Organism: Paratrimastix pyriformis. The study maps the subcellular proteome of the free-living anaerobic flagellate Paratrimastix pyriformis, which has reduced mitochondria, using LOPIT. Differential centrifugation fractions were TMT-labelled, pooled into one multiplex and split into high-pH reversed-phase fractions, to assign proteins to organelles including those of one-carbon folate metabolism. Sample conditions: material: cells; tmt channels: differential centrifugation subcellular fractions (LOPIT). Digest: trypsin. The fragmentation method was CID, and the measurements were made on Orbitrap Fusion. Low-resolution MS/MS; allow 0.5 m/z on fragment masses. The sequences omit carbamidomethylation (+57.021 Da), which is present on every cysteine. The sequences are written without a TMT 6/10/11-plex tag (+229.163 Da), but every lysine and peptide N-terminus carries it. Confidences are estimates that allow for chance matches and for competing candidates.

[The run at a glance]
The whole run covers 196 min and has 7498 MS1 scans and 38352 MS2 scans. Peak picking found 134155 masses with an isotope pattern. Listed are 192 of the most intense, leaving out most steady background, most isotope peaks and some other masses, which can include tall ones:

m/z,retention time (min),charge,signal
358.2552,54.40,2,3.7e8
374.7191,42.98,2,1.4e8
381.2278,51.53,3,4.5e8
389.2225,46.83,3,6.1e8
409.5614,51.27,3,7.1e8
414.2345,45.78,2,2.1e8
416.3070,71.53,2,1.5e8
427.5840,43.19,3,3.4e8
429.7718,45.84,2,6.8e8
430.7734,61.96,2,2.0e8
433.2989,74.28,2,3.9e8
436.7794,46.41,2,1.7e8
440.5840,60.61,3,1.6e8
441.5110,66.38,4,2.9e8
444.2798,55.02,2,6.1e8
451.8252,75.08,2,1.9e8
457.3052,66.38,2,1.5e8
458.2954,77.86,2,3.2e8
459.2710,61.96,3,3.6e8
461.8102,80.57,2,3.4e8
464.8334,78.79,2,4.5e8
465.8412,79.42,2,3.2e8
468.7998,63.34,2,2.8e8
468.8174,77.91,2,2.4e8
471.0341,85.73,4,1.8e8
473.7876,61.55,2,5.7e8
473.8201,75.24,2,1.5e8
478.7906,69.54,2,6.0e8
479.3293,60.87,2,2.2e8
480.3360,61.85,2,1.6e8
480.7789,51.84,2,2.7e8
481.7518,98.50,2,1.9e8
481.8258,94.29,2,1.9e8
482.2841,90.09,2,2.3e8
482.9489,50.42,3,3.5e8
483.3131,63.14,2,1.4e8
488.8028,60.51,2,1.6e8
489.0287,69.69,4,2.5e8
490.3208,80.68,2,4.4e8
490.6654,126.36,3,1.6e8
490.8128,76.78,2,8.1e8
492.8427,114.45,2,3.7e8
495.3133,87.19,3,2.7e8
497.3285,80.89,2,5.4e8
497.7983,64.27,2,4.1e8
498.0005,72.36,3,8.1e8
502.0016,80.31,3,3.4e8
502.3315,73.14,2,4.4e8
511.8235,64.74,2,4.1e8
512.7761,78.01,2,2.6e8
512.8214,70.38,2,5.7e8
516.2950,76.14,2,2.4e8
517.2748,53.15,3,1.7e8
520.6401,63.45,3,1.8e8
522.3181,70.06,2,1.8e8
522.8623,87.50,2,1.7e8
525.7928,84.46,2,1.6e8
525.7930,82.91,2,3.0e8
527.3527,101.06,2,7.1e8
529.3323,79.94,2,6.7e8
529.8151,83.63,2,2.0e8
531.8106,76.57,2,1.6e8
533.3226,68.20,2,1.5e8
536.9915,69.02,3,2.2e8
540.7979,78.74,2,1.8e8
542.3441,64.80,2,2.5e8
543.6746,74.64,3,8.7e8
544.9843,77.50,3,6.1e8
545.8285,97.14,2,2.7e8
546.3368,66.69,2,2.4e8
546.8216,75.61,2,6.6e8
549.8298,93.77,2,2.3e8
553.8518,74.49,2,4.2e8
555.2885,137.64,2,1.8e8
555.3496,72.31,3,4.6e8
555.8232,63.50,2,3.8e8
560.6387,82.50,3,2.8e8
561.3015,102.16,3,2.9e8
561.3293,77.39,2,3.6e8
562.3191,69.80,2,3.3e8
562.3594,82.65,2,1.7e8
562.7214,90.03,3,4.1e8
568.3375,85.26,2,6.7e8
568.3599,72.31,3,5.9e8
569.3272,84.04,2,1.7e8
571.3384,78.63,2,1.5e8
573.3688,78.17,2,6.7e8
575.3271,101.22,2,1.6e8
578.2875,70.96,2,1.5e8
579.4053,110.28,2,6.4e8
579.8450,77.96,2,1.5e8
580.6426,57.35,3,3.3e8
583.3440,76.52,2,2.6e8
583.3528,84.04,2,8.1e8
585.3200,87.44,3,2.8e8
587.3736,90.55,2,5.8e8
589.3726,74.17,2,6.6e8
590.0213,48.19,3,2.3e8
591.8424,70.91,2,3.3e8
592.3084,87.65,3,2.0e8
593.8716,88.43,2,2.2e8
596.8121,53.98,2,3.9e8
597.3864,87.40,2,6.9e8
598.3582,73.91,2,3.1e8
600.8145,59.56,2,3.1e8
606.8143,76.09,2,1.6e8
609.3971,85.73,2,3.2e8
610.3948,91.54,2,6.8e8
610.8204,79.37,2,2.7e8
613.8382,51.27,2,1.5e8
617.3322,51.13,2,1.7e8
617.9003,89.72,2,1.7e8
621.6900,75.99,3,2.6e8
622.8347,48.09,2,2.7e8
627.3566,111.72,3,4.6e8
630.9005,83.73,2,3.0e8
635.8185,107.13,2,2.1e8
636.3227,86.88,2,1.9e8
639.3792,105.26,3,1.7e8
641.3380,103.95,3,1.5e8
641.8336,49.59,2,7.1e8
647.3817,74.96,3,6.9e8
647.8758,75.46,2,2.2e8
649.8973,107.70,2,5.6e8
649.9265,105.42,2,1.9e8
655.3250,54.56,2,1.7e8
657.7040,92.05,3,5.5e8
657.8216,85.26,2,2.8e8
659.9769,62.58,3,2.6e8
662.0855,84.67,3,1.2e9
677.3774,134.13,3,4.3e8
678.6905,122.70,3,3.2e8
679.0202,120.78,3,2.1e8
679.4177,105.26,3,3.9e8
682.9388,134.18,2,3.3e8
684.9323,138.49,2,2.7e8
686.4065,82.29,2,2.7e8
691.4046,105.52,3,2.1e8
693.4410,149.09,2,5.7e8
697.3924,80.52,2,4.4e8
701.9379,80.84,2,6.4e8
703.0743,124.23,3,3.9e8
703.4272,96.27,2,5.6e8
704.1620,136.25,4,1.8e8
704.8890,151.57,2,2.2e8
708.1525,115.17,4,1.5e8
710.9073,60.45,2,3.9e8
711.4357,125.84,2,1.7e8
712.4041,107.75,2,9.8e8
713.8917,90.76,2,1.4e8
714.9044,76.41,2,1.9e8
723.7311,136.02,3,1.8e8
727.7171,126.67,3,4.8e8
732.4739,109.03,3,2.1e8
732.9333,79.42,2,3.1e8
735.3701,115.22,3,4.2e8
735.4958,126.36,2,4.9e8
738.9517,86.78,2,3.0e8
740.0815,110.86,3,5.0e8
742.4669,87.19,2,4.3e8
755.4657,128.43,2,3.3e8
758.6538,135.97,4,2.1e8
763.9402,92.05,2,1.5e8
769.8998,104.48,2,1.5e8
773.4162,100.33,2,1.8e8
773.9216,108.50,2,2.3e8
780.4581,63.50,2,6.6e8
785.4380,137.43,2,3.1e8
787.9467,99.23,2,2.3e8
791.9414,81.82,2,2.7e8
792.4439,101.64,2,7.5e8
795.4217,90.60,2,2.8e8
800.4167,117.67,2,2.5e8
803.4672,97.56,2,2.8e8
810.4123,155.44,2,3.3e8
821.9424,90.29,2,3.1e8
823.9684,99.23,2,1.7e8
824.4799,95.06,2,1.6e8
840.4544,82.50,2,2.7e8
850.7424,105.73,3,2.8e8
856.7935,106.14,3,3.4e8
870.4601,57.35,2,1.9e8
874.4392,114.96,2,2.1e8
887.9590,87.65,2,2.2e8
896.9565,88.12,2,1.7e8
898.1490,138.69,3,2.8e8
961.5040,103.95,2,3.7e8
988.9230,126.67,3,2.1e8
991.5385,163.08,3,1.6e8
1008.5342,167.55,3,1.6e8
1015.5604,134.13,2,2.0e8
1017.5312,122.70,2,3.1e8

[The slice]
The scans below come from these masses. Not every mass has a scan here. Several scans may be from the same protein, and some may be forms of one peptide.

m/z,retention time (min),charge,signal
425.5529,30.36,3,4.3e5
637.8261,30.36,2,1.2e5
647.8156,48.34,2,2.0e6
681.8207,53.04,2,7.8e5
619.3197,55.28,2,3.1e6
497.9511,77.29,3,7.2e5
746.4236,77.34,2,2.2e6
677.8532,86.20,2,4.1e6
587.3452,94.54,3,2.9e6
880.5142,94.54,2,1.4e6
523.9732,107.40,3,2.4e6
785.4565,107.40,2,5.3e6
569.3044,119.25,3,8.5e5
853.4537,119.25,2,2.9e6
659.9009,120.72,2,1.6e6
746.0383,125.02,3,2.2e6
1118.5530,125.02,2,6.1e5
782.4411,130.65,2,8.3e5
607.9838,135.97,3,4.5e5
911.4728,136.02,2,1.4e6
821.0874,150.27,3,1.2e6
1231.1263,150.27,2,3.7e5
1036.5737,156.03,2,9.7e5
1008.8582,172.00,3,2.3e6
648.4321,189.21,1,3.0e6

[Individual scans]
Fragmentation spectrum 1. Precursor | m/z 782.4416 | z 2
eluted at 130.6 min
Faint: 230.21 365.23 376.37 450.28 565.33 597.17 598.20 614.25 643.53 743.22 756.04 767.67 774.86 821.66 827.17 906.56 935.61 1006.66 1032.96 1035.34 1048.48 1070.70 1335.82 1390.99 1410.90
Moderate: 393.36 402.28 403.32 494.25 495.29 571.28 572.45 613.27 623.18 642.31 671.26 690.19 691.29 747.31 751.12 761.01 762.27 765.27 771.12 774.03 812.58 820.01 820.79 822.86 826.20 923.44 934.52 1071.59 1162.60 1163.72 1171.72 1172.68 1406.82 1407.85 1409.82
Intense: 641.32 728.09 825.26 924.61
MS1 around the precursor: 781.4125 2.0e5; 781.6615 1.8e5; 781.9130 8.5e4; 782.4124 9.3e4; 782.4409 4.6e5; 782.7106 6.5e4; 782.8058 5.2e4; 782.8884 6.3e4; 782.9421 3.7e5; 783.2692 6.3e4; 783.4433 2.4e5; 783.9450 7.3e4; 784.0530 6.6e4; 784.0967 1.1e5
Candidate sequences: {"YTFPPVLDLNR": "highly likely, 95%"}
Protein: Ubiquitin carboxyl-terminal hydrolase (PAPYR_10745, A0ABQ8U851)
Ions assigned: y3 (402.28), y8 (923.44), y9 (1070.70), y10 (1171.72), b1 (393.36), b2 (494.25), b3 (641.32), b6 (934.52), b8 (1162.60), b3-H2O (623.18), a1 or y6++ (365.23), a3 or y5-NH3 (613.27), b6 isotope (935.61)

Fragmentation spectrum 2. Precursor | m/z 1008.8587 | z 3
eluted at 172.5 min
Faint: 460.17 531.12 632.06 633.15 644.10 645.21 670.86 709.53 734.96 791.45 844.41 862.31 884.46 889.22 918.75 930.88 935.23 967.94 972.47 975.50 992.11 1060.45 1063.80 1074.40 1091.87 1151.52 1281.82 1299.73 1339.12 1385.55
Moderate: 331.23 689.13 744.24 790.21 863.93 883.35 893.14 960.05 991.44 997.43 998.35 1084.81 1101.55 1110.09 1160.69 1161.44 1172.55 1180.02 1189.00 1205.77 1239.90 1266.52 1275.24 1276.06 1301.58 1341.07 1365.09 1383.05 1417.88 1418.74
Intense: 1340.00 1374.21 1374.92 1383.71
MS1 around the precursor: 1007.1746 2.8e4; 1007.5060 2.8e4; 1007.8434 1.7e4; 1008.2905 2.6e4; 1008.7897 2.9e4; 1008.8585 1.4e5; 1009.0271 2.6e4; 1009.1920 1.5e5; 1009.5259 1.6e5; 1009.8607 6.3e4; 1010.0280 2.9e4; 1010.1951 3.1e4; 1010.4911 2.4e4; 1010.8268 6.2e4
Candidate sequences: no reliable match

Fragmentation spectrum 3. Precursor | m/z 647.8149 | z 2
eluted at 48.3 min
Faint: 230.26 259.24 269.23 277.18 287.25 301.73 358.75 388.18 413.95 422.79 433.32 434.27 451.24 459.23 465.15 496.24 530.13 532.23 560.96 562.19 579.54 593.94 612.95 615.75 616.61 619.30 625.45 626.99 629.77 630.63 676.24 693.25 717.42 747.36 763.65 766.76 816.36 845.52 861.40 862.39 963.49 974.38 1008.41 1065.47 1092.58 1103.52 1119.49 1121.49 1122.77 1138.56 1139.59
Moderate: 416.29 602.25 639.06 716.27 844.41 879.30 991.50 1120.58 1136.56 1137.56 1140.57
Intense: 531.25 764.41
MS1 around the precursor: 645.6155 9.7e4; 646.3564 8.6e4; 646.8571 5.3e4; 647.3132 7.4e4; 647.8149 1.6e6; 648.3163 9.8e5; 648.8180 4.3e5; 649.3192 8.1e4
Candidate sequences: {"GEDANQFER": "almost certain, 99%"}
Protein: Root hair defective 3 gtp-binding protein (PAPYR_8142, A0ABQ8UDQ5)
Ions assigned: y3 (451.24), y5 (693.25), y6 (764.41), y7 (879.30), y8 (1008.41), b1 (287.25), b2 (416.29), b3 (531.25), b4 (602.25), b5 (716.27), b6 (844.41), b7 (991.50), b8 (1120.58), y3-H2O (433.32), y3-NH3 (434.27), y5-NH3 (676.24), y6-NH3 (747.36), a2 (388.18), a7 (963.49), a8 (1092.58), precursor-H2O++ (639.06), b3 isotope (532.23), b5 isotope (717.42), b6 isotope (845.52), b8 isotope (1121.49)

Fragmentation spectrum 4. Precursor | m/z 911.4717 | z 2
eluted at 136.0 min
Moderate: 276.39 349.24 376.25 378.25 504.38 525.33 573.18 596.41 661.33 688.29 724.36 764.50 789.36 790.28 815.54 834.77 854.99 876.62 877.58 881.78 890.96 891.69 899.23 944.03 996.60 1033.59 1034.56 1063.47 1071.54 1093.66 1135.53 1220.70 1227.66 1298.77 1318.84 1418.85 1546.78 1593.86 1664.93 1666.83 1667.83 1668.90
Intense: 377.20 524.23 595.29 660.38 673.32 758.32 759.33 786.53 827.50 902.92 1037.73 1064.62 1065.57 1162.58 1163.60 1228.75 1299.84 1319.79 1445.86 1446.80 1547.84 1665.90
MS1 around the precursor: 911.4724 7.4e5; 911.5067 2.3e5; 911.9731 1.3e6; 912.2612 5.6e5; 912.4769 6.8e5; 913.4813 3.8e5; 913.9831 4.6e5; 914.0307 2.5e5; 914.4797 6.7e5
Candidate sequences: {"FFAYFQEGVVETR": "almost certain, 99%"}
Protein: Flagellar protofilament ribbon protein rib74 (PAPYR_6646, A0ABQ8UEV6)
Ions assigned: y2 (276.39), y4 (504.38), y6 (660.38), y7 (789.36), y9 (1064.62), y10 (1227.66), y11 (1298.77), y12 (1445.86), b1 (377.20), b2 (524.23), b3 (595.29), b4 (758.32), b6 (1033.59), b7 (1162.58), b9 (1318.84), b11 (1546.78), a1 (349.24), b2 isotope (525.33), b3 isotope (596.41), y6 isotope (661.33)

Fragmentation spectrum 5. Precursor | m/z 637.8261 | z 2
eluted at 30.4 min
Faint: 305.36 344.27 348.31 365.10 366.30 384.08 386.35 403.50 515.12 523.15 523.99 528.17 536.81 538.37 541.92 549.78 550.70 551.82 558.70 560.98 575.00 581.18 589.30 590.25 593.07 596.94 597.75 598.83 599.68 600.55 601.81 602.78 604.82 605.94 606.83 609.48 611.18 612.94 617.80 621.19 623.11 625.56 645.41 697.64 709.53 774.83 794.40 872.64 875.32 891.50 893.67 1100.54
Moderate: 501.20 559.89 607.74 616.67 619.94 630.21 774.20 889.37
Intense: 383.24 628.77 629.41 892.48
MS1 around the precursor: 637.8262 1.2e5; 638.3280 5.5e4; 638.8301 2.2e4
Candidate sequences: {"RDEFDHAR": "almost certain, 99%"}
Protein: Uncharacterized protein (PAPYR_5486, A0ABQ8UMM6)
Ions assigned: y3 (383.24), y5 (645.41), y6 (774.20), y7 (889.37), b1 (386.35), b2 (501.20), b5 (892.48), b7 (1100.54), b7++ (550.70), b5-NH3 (875.32), precursor-H2O++ (628.77), y3 isotope (384.08), b5 isotope (893.67)

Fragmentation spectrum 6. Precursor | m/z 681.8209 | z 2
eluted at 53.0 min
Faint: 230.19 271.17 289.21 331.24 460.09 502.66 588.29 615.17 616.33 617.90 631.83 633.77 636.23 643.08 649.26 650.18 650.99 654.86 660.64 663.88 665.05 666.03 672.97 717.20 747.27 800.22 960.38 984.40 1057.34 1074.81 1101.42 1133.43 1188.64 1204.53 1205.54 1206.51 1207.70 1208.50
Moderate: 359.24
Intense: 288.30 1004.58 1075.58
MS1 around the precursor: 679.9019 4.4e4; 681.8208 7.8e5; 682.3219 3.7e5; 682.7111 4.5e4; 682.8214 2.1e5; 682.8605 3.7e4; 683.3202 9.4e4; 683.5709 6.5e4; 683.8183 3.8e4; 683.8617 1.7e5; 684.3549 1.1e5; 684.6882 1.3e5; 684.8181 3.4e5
Candidate sequences: {"EPCPSCDIR": "almost certain, 99%"}
Protein: Cytochrome b5 domain-containing protein 1 (PAPYR_8714, A0ABQ8UER9)
Ions assigned: y2 (288.30), y5 (650.18), y6 (747.27), y8 (1004.58), b1 (359.24), b3 (616.33), b7 (1075.58), b8 (1188.64), y2-NH3 (271.17), a1 (331.24), precursor-H2O++ (672.97), y5 isotope (650.99)

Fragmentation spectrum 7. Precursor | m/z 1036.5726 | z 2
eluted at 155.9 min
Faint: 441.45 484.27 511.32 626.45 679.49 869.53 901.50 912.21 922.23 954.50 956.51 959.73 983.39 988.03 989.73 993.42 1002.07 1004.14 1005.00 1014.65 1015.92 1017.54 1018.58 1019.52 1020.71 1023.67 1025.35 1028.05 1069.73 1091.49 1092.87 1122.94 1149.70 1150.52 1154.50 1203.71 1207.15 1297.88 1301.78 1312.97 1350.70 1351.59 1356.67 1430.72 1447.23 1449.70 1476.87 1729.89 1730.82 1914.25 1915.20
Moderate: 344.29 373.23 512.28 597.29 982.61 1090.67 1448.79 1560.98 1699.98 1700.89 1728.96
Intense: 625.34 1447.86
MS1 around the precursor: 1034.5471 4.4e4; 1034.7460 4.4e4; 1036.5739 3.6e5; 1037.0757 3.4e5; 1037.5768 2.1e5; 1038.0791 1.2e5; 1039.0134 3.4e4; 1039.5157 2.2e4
Candidate sequences: {"NPALPFLPGFTLSDPTR": "almost certain, 99%"}
Protein: Flagellar protofilament ribbon protein rib74 (PAPYR_6646, A0ABQ8UEV6)
Ions assigned: y3 (373.23), y9 (993.42), y10 (1090.67), y11 (1203.71), y12 (1350.70), y13 (1447.86), y14 (1560.98), y16 (1728.96), b1 (344.29), b2 (441.45), b3 (512.28), b4 (625.34), b6 (869.53), b7 (982.61), b14 (1699.98), y13-NH3 (1430.72), a3 (484.27), a4 (597.29), a7 (954.50), b4 isotope (626.45), y10 isotope (1091.49), y12 isotope (1351.59), y13 isotope (1448.79), b14 isotope (1700.89), y16 isotope (1729.89)

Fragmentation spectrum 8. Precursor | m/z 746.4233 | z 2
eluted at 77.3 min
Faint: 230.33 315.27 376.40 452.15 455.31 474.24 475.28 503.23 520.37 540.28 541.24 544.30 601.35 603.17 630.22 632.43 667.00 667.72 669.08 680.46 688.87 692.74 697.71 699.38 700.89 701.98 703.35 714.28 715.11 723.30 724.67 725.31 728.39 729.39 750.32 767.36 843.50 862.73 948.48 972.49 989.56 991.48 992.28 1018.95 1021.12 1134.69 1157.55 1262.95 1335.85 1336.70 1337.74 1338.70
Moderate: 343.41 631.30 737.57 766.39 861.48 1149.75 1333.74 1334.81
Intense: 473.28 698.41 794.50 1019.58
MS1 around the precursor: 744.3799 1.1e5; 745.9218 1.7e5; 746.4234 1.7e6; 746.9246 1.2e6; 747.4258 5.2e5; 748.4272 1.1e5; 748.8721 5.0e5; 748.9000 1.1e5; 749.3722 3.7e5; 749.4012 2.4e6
Candidate sequences: {"LCQYPGAPK": "almost certain, 99%"}
Protein: Root hair defective 3 gtp-binding protein (PAPYR_8142, A0ABQ8UDQ5)
Ions assigned: y1 (376.40), y2 (473.28), y3 (544.30), y4 (601.35), y5 (698.41), y6 (861.48), y7 (989.56), y8 (1149.75), b1 (343.41), b2 (503.23), b3 (631.30), b4 (794.50), b6 (948.48), b7 (1019.58), y2-H2O (455.31), y5-H2O (680.46), y7-NH3 (972.49), a1 (315.27), a4 (766.39), a7 (991.48), precursor-H2O++ (737.57), y2 isotope (474.24), b3 isotope (632.43), y5 isotope (699.38)

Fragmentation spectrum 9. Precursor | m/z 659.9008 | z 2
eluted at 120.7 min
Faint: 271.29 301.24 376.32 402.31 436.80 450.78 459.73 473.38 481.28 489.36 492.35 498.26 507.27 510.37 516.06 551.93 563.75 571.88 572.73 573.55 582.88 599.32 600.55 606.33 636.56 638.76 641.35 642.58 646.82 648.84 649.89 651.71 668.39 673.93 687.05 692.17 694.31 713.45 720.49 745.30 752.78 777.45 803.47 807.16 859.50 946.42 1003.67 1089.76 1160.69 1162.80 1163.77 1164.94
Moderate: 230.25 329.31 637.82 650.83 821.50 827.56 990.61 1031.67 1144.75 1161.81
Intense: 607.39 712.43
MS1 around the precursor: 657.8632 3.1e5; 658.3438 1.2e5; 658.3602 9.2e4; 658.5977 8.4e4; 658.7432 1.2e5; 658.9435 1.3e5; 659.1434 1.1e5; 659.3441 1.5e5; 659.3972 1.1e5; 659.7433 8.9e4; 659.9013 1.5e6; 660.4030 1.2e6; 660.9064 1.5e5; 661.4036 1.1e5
Candidate sequences: {"VYDLTPLIR": "almost certain, 99%"}
Protein: Cytochrome b5 domain-containing protein 1 (PAPYR_8714, A0ABQ8UER9)
Ions assigned: y6 (712.43), y7 (827.56), y8 (990.61), b1 (329.31), b2 (492.35), b3 (607.39), b4 (720.49), b5 (821.50), b7 (1031.67), b8 (1144.75), y2-NH3 (271.29), y4-NH3 (481.28), b5-H2O (803.47), a1 (301.24), a7 (1003.67), precursor-H2O++ (650.83), y6 isotope (713.45)

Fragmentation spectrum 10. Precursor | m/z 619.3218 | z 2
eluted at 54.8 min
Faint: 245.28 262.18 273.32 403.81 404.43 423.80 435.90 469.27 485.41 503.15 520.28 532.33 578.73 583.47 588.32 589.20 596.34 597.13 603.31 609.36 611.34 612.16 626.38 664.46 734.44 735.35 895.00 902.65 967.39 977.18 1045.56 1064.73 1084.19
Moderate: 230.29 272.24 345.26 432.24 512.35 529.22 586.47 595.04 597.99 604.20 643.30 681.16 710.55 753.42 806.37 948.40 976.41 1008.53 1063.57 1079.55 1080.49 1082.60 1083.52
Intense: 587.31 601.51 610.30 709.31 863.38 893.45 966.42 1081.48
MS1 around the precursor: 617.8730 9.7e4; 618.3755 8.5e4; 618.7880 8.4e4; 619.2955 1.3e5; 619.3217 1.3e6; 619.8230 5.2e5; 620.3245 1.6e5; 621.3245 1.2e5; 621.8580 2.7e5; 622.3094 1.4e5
Candidate sequences: {"DSYNPGISR": "almost certain, 99%"}
Protein: Cytochrome b5 domain-containing protein 1 (PAPYR_8714, A0ABQ8UER9)
Ions assigned: y2 (262.18), y5 (529.22), y6 (643.30), y8 (893.45), b1 (345.26), b4 (709.31), b6 (863.38), b7 (976.41), b8 (1063.57), y5-NH3 (512.35), y6-NH3 (626.38), b8-H2O (1045.56), b2 or y4 (432.24), y7 or b5 (806.37), precursor-H2O++ (610.30), b8 isotope (1064.73)

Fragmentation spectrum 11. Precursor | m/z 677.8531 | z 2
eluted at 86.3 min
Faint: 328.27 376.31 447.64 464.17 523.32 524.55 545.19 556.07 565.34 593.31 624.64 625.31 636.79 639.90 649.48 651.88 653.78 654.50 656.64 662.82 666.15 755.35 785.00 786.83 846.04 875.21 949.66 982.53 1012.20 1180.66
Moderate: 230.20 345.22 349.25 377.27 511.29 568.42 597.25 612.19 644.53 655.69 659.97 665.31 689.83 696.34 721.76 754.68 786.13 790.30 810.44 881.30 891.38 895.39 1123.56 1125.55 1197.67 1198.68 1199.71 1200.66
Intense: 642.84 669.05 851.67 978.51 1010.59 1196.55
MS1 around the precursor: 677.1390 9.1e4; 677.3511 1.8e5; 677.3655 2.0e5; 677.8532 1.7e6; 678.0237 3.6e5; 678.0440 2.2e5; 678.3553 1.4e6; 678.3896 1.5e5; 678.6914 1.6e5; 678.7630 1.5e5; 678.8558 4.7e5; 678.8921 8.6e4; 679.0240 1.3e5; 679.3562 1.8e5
Candidate sequences: {"FSTMNAELGR": "almost certain, 99%"}
Protein: Root hair defective 3 gtp-binding protein (PAPYR_8142, A0ABQ8UDQ5)
Ions assigned: y3 (345.22), y5 (545.19), y7 (790.30), y8 (891.38), y9 (978.51), b1 (377.27), b2 (464.17), b3 (565.34), b4 (696.34), b5 (810.44), b6 (881.30), b7 (1010.59), b8 (1123.56), b9 (1180.66), y3-NH3 (328.27), a1 (349.25), a7 (982.53), precursor-H2O++ (669.05)

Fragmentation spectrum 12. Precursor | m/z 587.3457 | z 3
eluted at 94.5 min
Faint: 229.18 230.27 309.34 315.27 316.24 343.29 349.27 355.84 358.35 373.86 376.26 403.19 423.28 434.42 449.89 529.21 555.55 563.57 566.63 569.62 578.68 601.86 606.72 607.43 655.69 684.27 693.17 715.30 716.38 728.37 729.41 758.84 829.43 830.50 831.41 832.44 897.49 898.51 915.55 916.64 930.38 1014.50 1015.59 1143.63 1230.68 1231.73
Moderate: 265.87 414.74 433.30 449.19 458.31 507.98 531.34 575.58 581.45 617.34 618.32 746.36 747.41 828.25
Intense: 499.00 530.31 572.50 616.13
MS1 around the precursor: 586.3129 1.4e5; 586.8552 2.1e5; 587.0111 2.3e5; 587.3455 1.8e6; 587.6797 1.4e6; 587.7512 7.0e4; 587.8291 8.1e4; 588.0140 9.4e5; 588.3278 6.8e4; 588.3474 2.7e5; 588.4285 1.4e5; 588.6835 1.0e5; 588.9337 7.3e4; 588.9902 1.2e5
Candidate sequences: {"TPTSVLSVESPGK": "almost certain, 99%"}
Protein: Root hair defective 3 gtp-binding protein (PAPYR_8142, A0ABQ8UDQ5)
Ions assigned: y1 (376.26), y2 (433.30), y3 (530.31), y3++ (265.87), y4 (617.34), y4++ (309.34), y5 (746.36), y5++ (373.86), y6++ (423.28), y10 (1231.73), b3 (529.21), b7 (915.55), b8 (1014.50), b8++ (507.98), b9 (1143.63), b9++ (572.50), b10 (1230.68), y5-H2O (728.37), b7-H2O (897.49), b7-H2O++ (449.19), b8-H2O++ (499.00), b10++ or y10++ (616.13), b5 or y12++ (715.30), precursor-H2O+++ (581.45), y2 isotope (434.42), y3 isotope (531.34), y4 isotope (618.32), y5 isotope (747.41), b7-H2O isotope (898.51), b7 isotope (916.64)

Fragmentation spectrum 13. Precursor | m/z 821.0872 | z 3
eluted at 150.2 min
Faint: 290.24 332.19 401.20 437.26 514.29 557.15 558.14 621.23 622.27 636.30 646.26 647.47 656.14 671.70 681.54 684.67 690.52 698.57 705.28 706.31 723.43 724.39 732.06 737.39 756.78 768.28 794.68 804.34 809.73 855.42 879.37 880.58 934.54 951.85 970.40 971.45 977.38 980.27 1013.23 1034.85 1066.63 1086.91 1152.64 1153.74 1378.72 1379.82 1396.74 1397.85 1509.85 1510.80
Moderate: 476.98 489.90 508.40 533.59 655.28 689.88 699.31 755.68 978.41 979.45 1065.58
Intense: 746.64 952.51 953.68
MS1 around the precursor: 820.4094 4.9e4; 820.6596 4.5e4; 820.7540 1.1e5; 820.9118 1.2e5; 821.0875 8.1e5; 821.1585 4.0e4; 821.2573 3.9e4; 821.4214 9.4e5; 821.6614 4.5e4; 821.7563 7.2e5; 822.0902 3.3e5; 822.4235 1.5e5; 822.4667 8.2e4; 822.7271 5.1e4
Candidate sequences: {"SFASTVGVSDESLPSFIAFDR": "almost certain, 99%"}
Protein: Flagellar protofilament ribbon protein rib74 (PAPYR_6646, A0ABQ8UEV6)
Ions assigned: y2 (290.24), y3 (437.26), y4 (508.40), y5 (621.23), y7 (855.42), y8 (952.51), y8++ (476.98), y10 (1152.64), b5 (723.43), b7 (879.37), b8 (978.41), b8++ (489.90), b11++ (655.28), b13 (1509.85), b13++ (755.68), b18++ (1013.23), y8-H2O (934.54), b13-H2O++ (746.64), y9++ or b9++ (533.59), b12-H2O++ or y12-H2O++ (689.88), y12++ or b12++ (699.31), y9 or b9 (1065.58), b12-H2O or y12-H2O (1378.72), b5 isotope (724.39), y8 isotope (953.68), b8 isotope (979.45), y10 isotope (1153.74), b13 isotope (1510.80)

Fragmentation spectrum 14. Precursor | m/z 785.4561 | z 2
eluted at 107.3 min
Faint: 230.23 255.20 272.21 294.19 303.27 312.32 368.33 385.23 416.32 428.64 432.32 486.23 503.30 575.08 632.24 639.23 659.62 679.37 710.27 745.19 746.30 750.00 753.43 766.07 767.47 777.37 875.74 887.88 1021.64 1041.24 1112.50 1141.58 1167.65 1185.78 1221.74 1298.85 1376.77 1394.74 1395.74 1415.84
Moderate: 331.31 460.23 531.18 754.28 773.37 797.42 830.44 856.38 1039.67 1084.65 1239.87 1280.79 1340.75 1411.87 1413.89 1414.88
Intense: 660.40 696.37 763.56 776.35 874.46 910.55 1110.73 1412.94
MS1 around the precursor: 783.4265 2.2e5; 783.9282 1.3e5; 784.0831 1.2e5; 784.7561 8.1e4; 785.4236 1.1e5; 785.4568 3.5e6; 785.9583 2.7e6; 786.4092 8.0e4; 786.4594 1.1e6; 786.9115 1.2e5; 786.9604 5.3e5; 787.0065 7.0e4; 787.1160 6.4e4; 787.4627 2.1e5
Candidate sequences: {"TEAELTPLTLPR": "almost certain, 99%"}
Protein: Flagellar protofilament ribbon protein rib74 (PAPYR_6646, A0ABQ8UEV6)
Ions assigned: y2 (272.21), y3 (385.23), y4 (486.23), y6 (696.37), y7 (797.42), y8 (910.55), y9 (1039.67), y10 (1110.73), y11 (1239.87), b1 (331.31), b2 (460.23), b3 (531.18), b4 (660.40), b5 (773.37), b6 (874.46), b8 (1084.65), b9 (1185.78), b10 (1298.85), b11 (1395.74), y2-NH3 (255.20), y3-NH3 (368.33), y6-NH3 (679.37), y9-H2O (1021.64), y11-H2O (1221.74), b6-H2O (856.38), b9-H2O (1167.65), b10-H2O (1280.79), a1 (303.27), a2 (432.32), a3 (503.30), a4 (632.24), precursor-H2O++ (776.35)

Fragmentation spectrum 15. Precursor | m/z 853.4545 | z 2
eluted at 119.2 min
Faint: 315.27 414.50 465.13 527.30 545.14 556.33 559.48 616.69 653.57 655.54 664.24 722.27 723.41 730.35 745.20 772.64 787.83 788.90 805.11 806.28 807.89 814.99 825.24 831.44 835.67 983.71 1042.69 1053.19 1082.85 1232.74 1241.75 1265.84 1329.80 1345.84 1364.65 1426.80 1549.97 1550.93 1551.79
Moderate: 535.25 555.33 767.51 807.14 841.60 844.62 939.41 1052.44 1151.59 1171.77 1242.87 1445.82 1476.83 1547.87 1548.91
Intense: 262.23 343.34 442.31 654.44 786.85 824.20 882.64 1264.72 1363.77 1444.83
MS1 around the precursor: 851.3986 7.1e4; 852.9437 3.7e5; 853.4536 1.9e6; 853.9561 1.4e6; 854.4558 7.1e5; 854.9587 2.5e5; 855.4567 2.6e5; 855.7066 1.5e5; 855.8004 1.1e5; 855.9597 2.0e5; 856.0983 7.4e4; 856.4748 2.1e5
Candidate sequences: {"LVLVLDCEGTDSR": "almost certain, 99%"}
Protein: Root hair defective 3 gtp-binding protein (PAPYR_8142, A0ABQ8UDQ5)
Ions assigned: y2 (262.23), y5 (535.25), y6 (664.24), y7 (824.20), y8 (939.41), y9 (1052.44), y10 (1151.59), y11 (1264.72), y12 (1363.77), b1 (343.34), b2 (442.31), b3 (555.33), b4 (654.44), b5 (767.51), b6 (882.64), b7 (1042.69), b8 (1171.77), b10 (1329.80), b11 (1444.83), y7-H2O (806.28), y12-H2O (1345.84), b11-H2O (1426.80), a1 (315.27), a2 (414.50), precursor-H2O++ (844.62), b3 isotope (556.33), b4 isotope (655.54), y7 isotope (825.24), y11 isotope (1265.84), y12 isotope (1364.65), b11 isotope (1445.82)

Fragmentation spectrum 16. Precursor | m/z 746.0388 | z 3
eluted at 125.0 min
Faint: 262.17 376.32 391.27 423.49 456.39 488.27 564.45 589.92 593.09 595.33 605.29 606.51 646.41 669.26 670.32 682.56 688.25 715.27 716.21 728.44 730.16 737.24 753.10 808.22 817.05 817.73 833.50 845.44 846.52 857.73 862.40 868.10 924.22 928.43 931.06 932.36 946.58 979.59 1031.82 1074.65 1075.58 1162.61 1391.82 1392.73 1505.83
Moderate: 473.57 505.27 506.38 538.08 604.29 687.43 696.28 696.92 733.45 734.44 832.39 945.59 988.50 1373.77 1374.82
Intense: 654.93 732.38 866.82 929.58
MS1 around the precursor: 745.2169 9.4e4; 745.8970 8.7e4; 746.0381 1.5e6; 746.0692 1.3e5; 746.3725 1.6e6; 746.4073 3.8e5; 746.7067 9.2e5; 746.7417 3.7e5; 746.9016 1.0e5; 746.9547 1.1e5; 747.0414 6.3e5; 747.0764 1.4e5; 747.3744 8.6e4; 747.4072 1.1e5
Candidate sequences: {"IYYYLEDDSIQVNESR": "almost certain, 99%"}
Protein: Flagellar protofilament ribbon protein rib74 (PAPYR_6646, A0ABQ8UEV6)
Ions assigned: y2 (262.17), y3 (391.27), y4 (505.27), y5 (604.29), y6 (732.38), y7 (845.44), y7++ (423.49), y8 (932.36), y10 (1162.61), y11++ (646.41), b3 (669.26), b4 (832.39), b5 (945.59), b5++ (473.57), b6 (1074.65), b6++ (538.08), b9 (1391.82), b9++ (696.28), b10++ (753.10), b11++ (817.05), b12++ (866.82), y6-NH3 (715.27), b9-H2O++ (687.43), y5 isotope (605.29), b3 isotope (670.32), y6-NH3 isotope (716.21), y6 isotope (733.45), b4 isotope (833.50), b5 isotope (946.58), b6 isotope (1075.58), b9 isotope (1392.73)

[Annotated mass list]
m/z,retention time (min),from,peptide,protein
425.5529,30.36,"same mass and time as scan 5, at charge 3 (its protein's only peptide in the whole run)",RDEFDHAR,Uncharacterized protein (A0ABQ8UMM6) (rests on one peptide)
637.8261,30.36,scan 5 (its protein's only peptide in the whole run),RDEFDHAR,Uncharacterized protein (A0ABQ8UMM6) (rests on one peptide)
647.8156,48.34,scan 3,GEDANQFER,Root hair defective 3 gtp-binding protein (A0ABQ8UDQ5)
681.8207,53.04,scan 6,EPCPSCDIR,Cytochrome b5 domain-containing protein 1 (A0ABQ8UER9)
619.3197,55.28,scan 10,DSYNPGISR,Cytochrome b5 domain-containing protein 1 (A0ABQ8UER9)
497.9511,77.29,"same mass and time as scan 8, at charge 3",LCQYPGAPK,Root hair defective 3 gtp-binding protein (A0ABQ8UDQ5)
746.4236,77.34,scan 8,LCQYPGAPK,Root hair defective 3 gtp-binding protein (A0ABQ8UDQ5)
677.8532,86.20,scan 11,FSTMNAELGR,Root hair defective 3 gtp-binding protein (A0ABQ8UDQ5)
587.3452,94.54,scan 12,TPTSVLSVESPGK,Root hair defective 3 gtp-binding protein (A0ABQ8UDQ5)
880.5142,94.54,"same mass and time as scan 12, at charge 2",TPTSVLSVESPGK,Root hair defective 3 gtp-binding protein (A0ABQ8UDQ5)
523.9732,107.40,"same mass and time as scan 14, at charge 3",TEAELTPLTLPR,Flagellar protofilament ribbon protein rib74 (A0ABQ8UEV6)
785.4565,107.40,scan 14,TEAELTPLTLPR,Flagellar protofilament ribbon protein rib74 (A0ABQ8UEV6)
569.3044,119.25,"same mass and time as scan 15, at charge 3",LVLVLDCEGTDSR,Root hair defective 3 gtp-binding protein (A0ABQ8UDQ5)
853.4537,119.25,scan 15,LVLVLDCEGTDSR,Root hair defective 3 gtp-binding protein (A0ABQ8UDQ5)
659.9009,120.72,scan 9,VYDLTPLIR,Cytochrome b5 domain-containing protein 1 (A0ABQ8UER9)
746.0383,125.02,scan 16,IYYYLEDDSIQVNESR,Flagellar protofilament ribbon protein rib74 (A0ABQ8UEV6)
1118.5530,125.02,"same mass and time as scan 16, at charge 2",IYYYLEDDSIQVNESR,Flagellar protofilament ribbon protein rib74 (A0ABQ8UEV6)
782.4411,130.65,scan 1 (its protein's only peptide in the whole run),YTFPPVLDLNR,Ubiquitin carboxyl-terminal hydrolase (A0ABQ8U851) (rests on one peptide)
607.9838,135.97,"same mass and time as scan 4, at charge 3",FFAYFQEGVVETR,Flagellar protofilament ribbon protein rib74 (A0ABQ8UEV6)
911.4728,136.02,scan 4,FFAYFQEGVVETR,Flagellar protofilament ribbon protein rib74 (A0ABQ8UEV6)
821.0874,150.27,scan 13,SFASTVGVSDESLPSFIAFDR,Flagellar protofilament ribbon protein rib74 (A0ABQ8UEV6)
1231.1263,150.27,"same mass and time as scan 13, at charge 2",SFASTVGVSDESLPSFIAFDR,Flagellar protofilament ribbon protein rib74 (A0ABQ8UEV6)
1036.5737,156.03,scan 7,NPALPFLPGFTLSDPTR,Flagellar protofilament ribbon protein rib74 (A0ABQ8UEV6)
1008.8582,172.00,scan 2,unassigned,-
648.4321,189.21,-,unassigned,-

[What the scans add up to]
- Scans 3, 8, 11, 12 and 15: 5 peptides of Root hair defective 3 gtp-binding protein (PAPYR_8142, A0ABQ8UDQ5). These scans cover residues 90-99, 142-154, 160-172, 175-183 and 226-234 of its 452 residues.
- Scans 4, 7, 13, 14 and 16: 5 peptides of Flagellar protofilament ribbon protein rib74 (PAPYR_6646, A0ABQ8UEV6). These scans cover residues 7-23, 67-87, 92-104, 115-130 and 320-331 of its 622 residues.
- Scans 6, 9 and 10: 3 peptides of Cytochrome b5 domain-containing protein 1 (PAPYR_8714, A0ABQ8UER9). These scans cover residues 205-213, 330-338 and 419-427 of its 606 residues.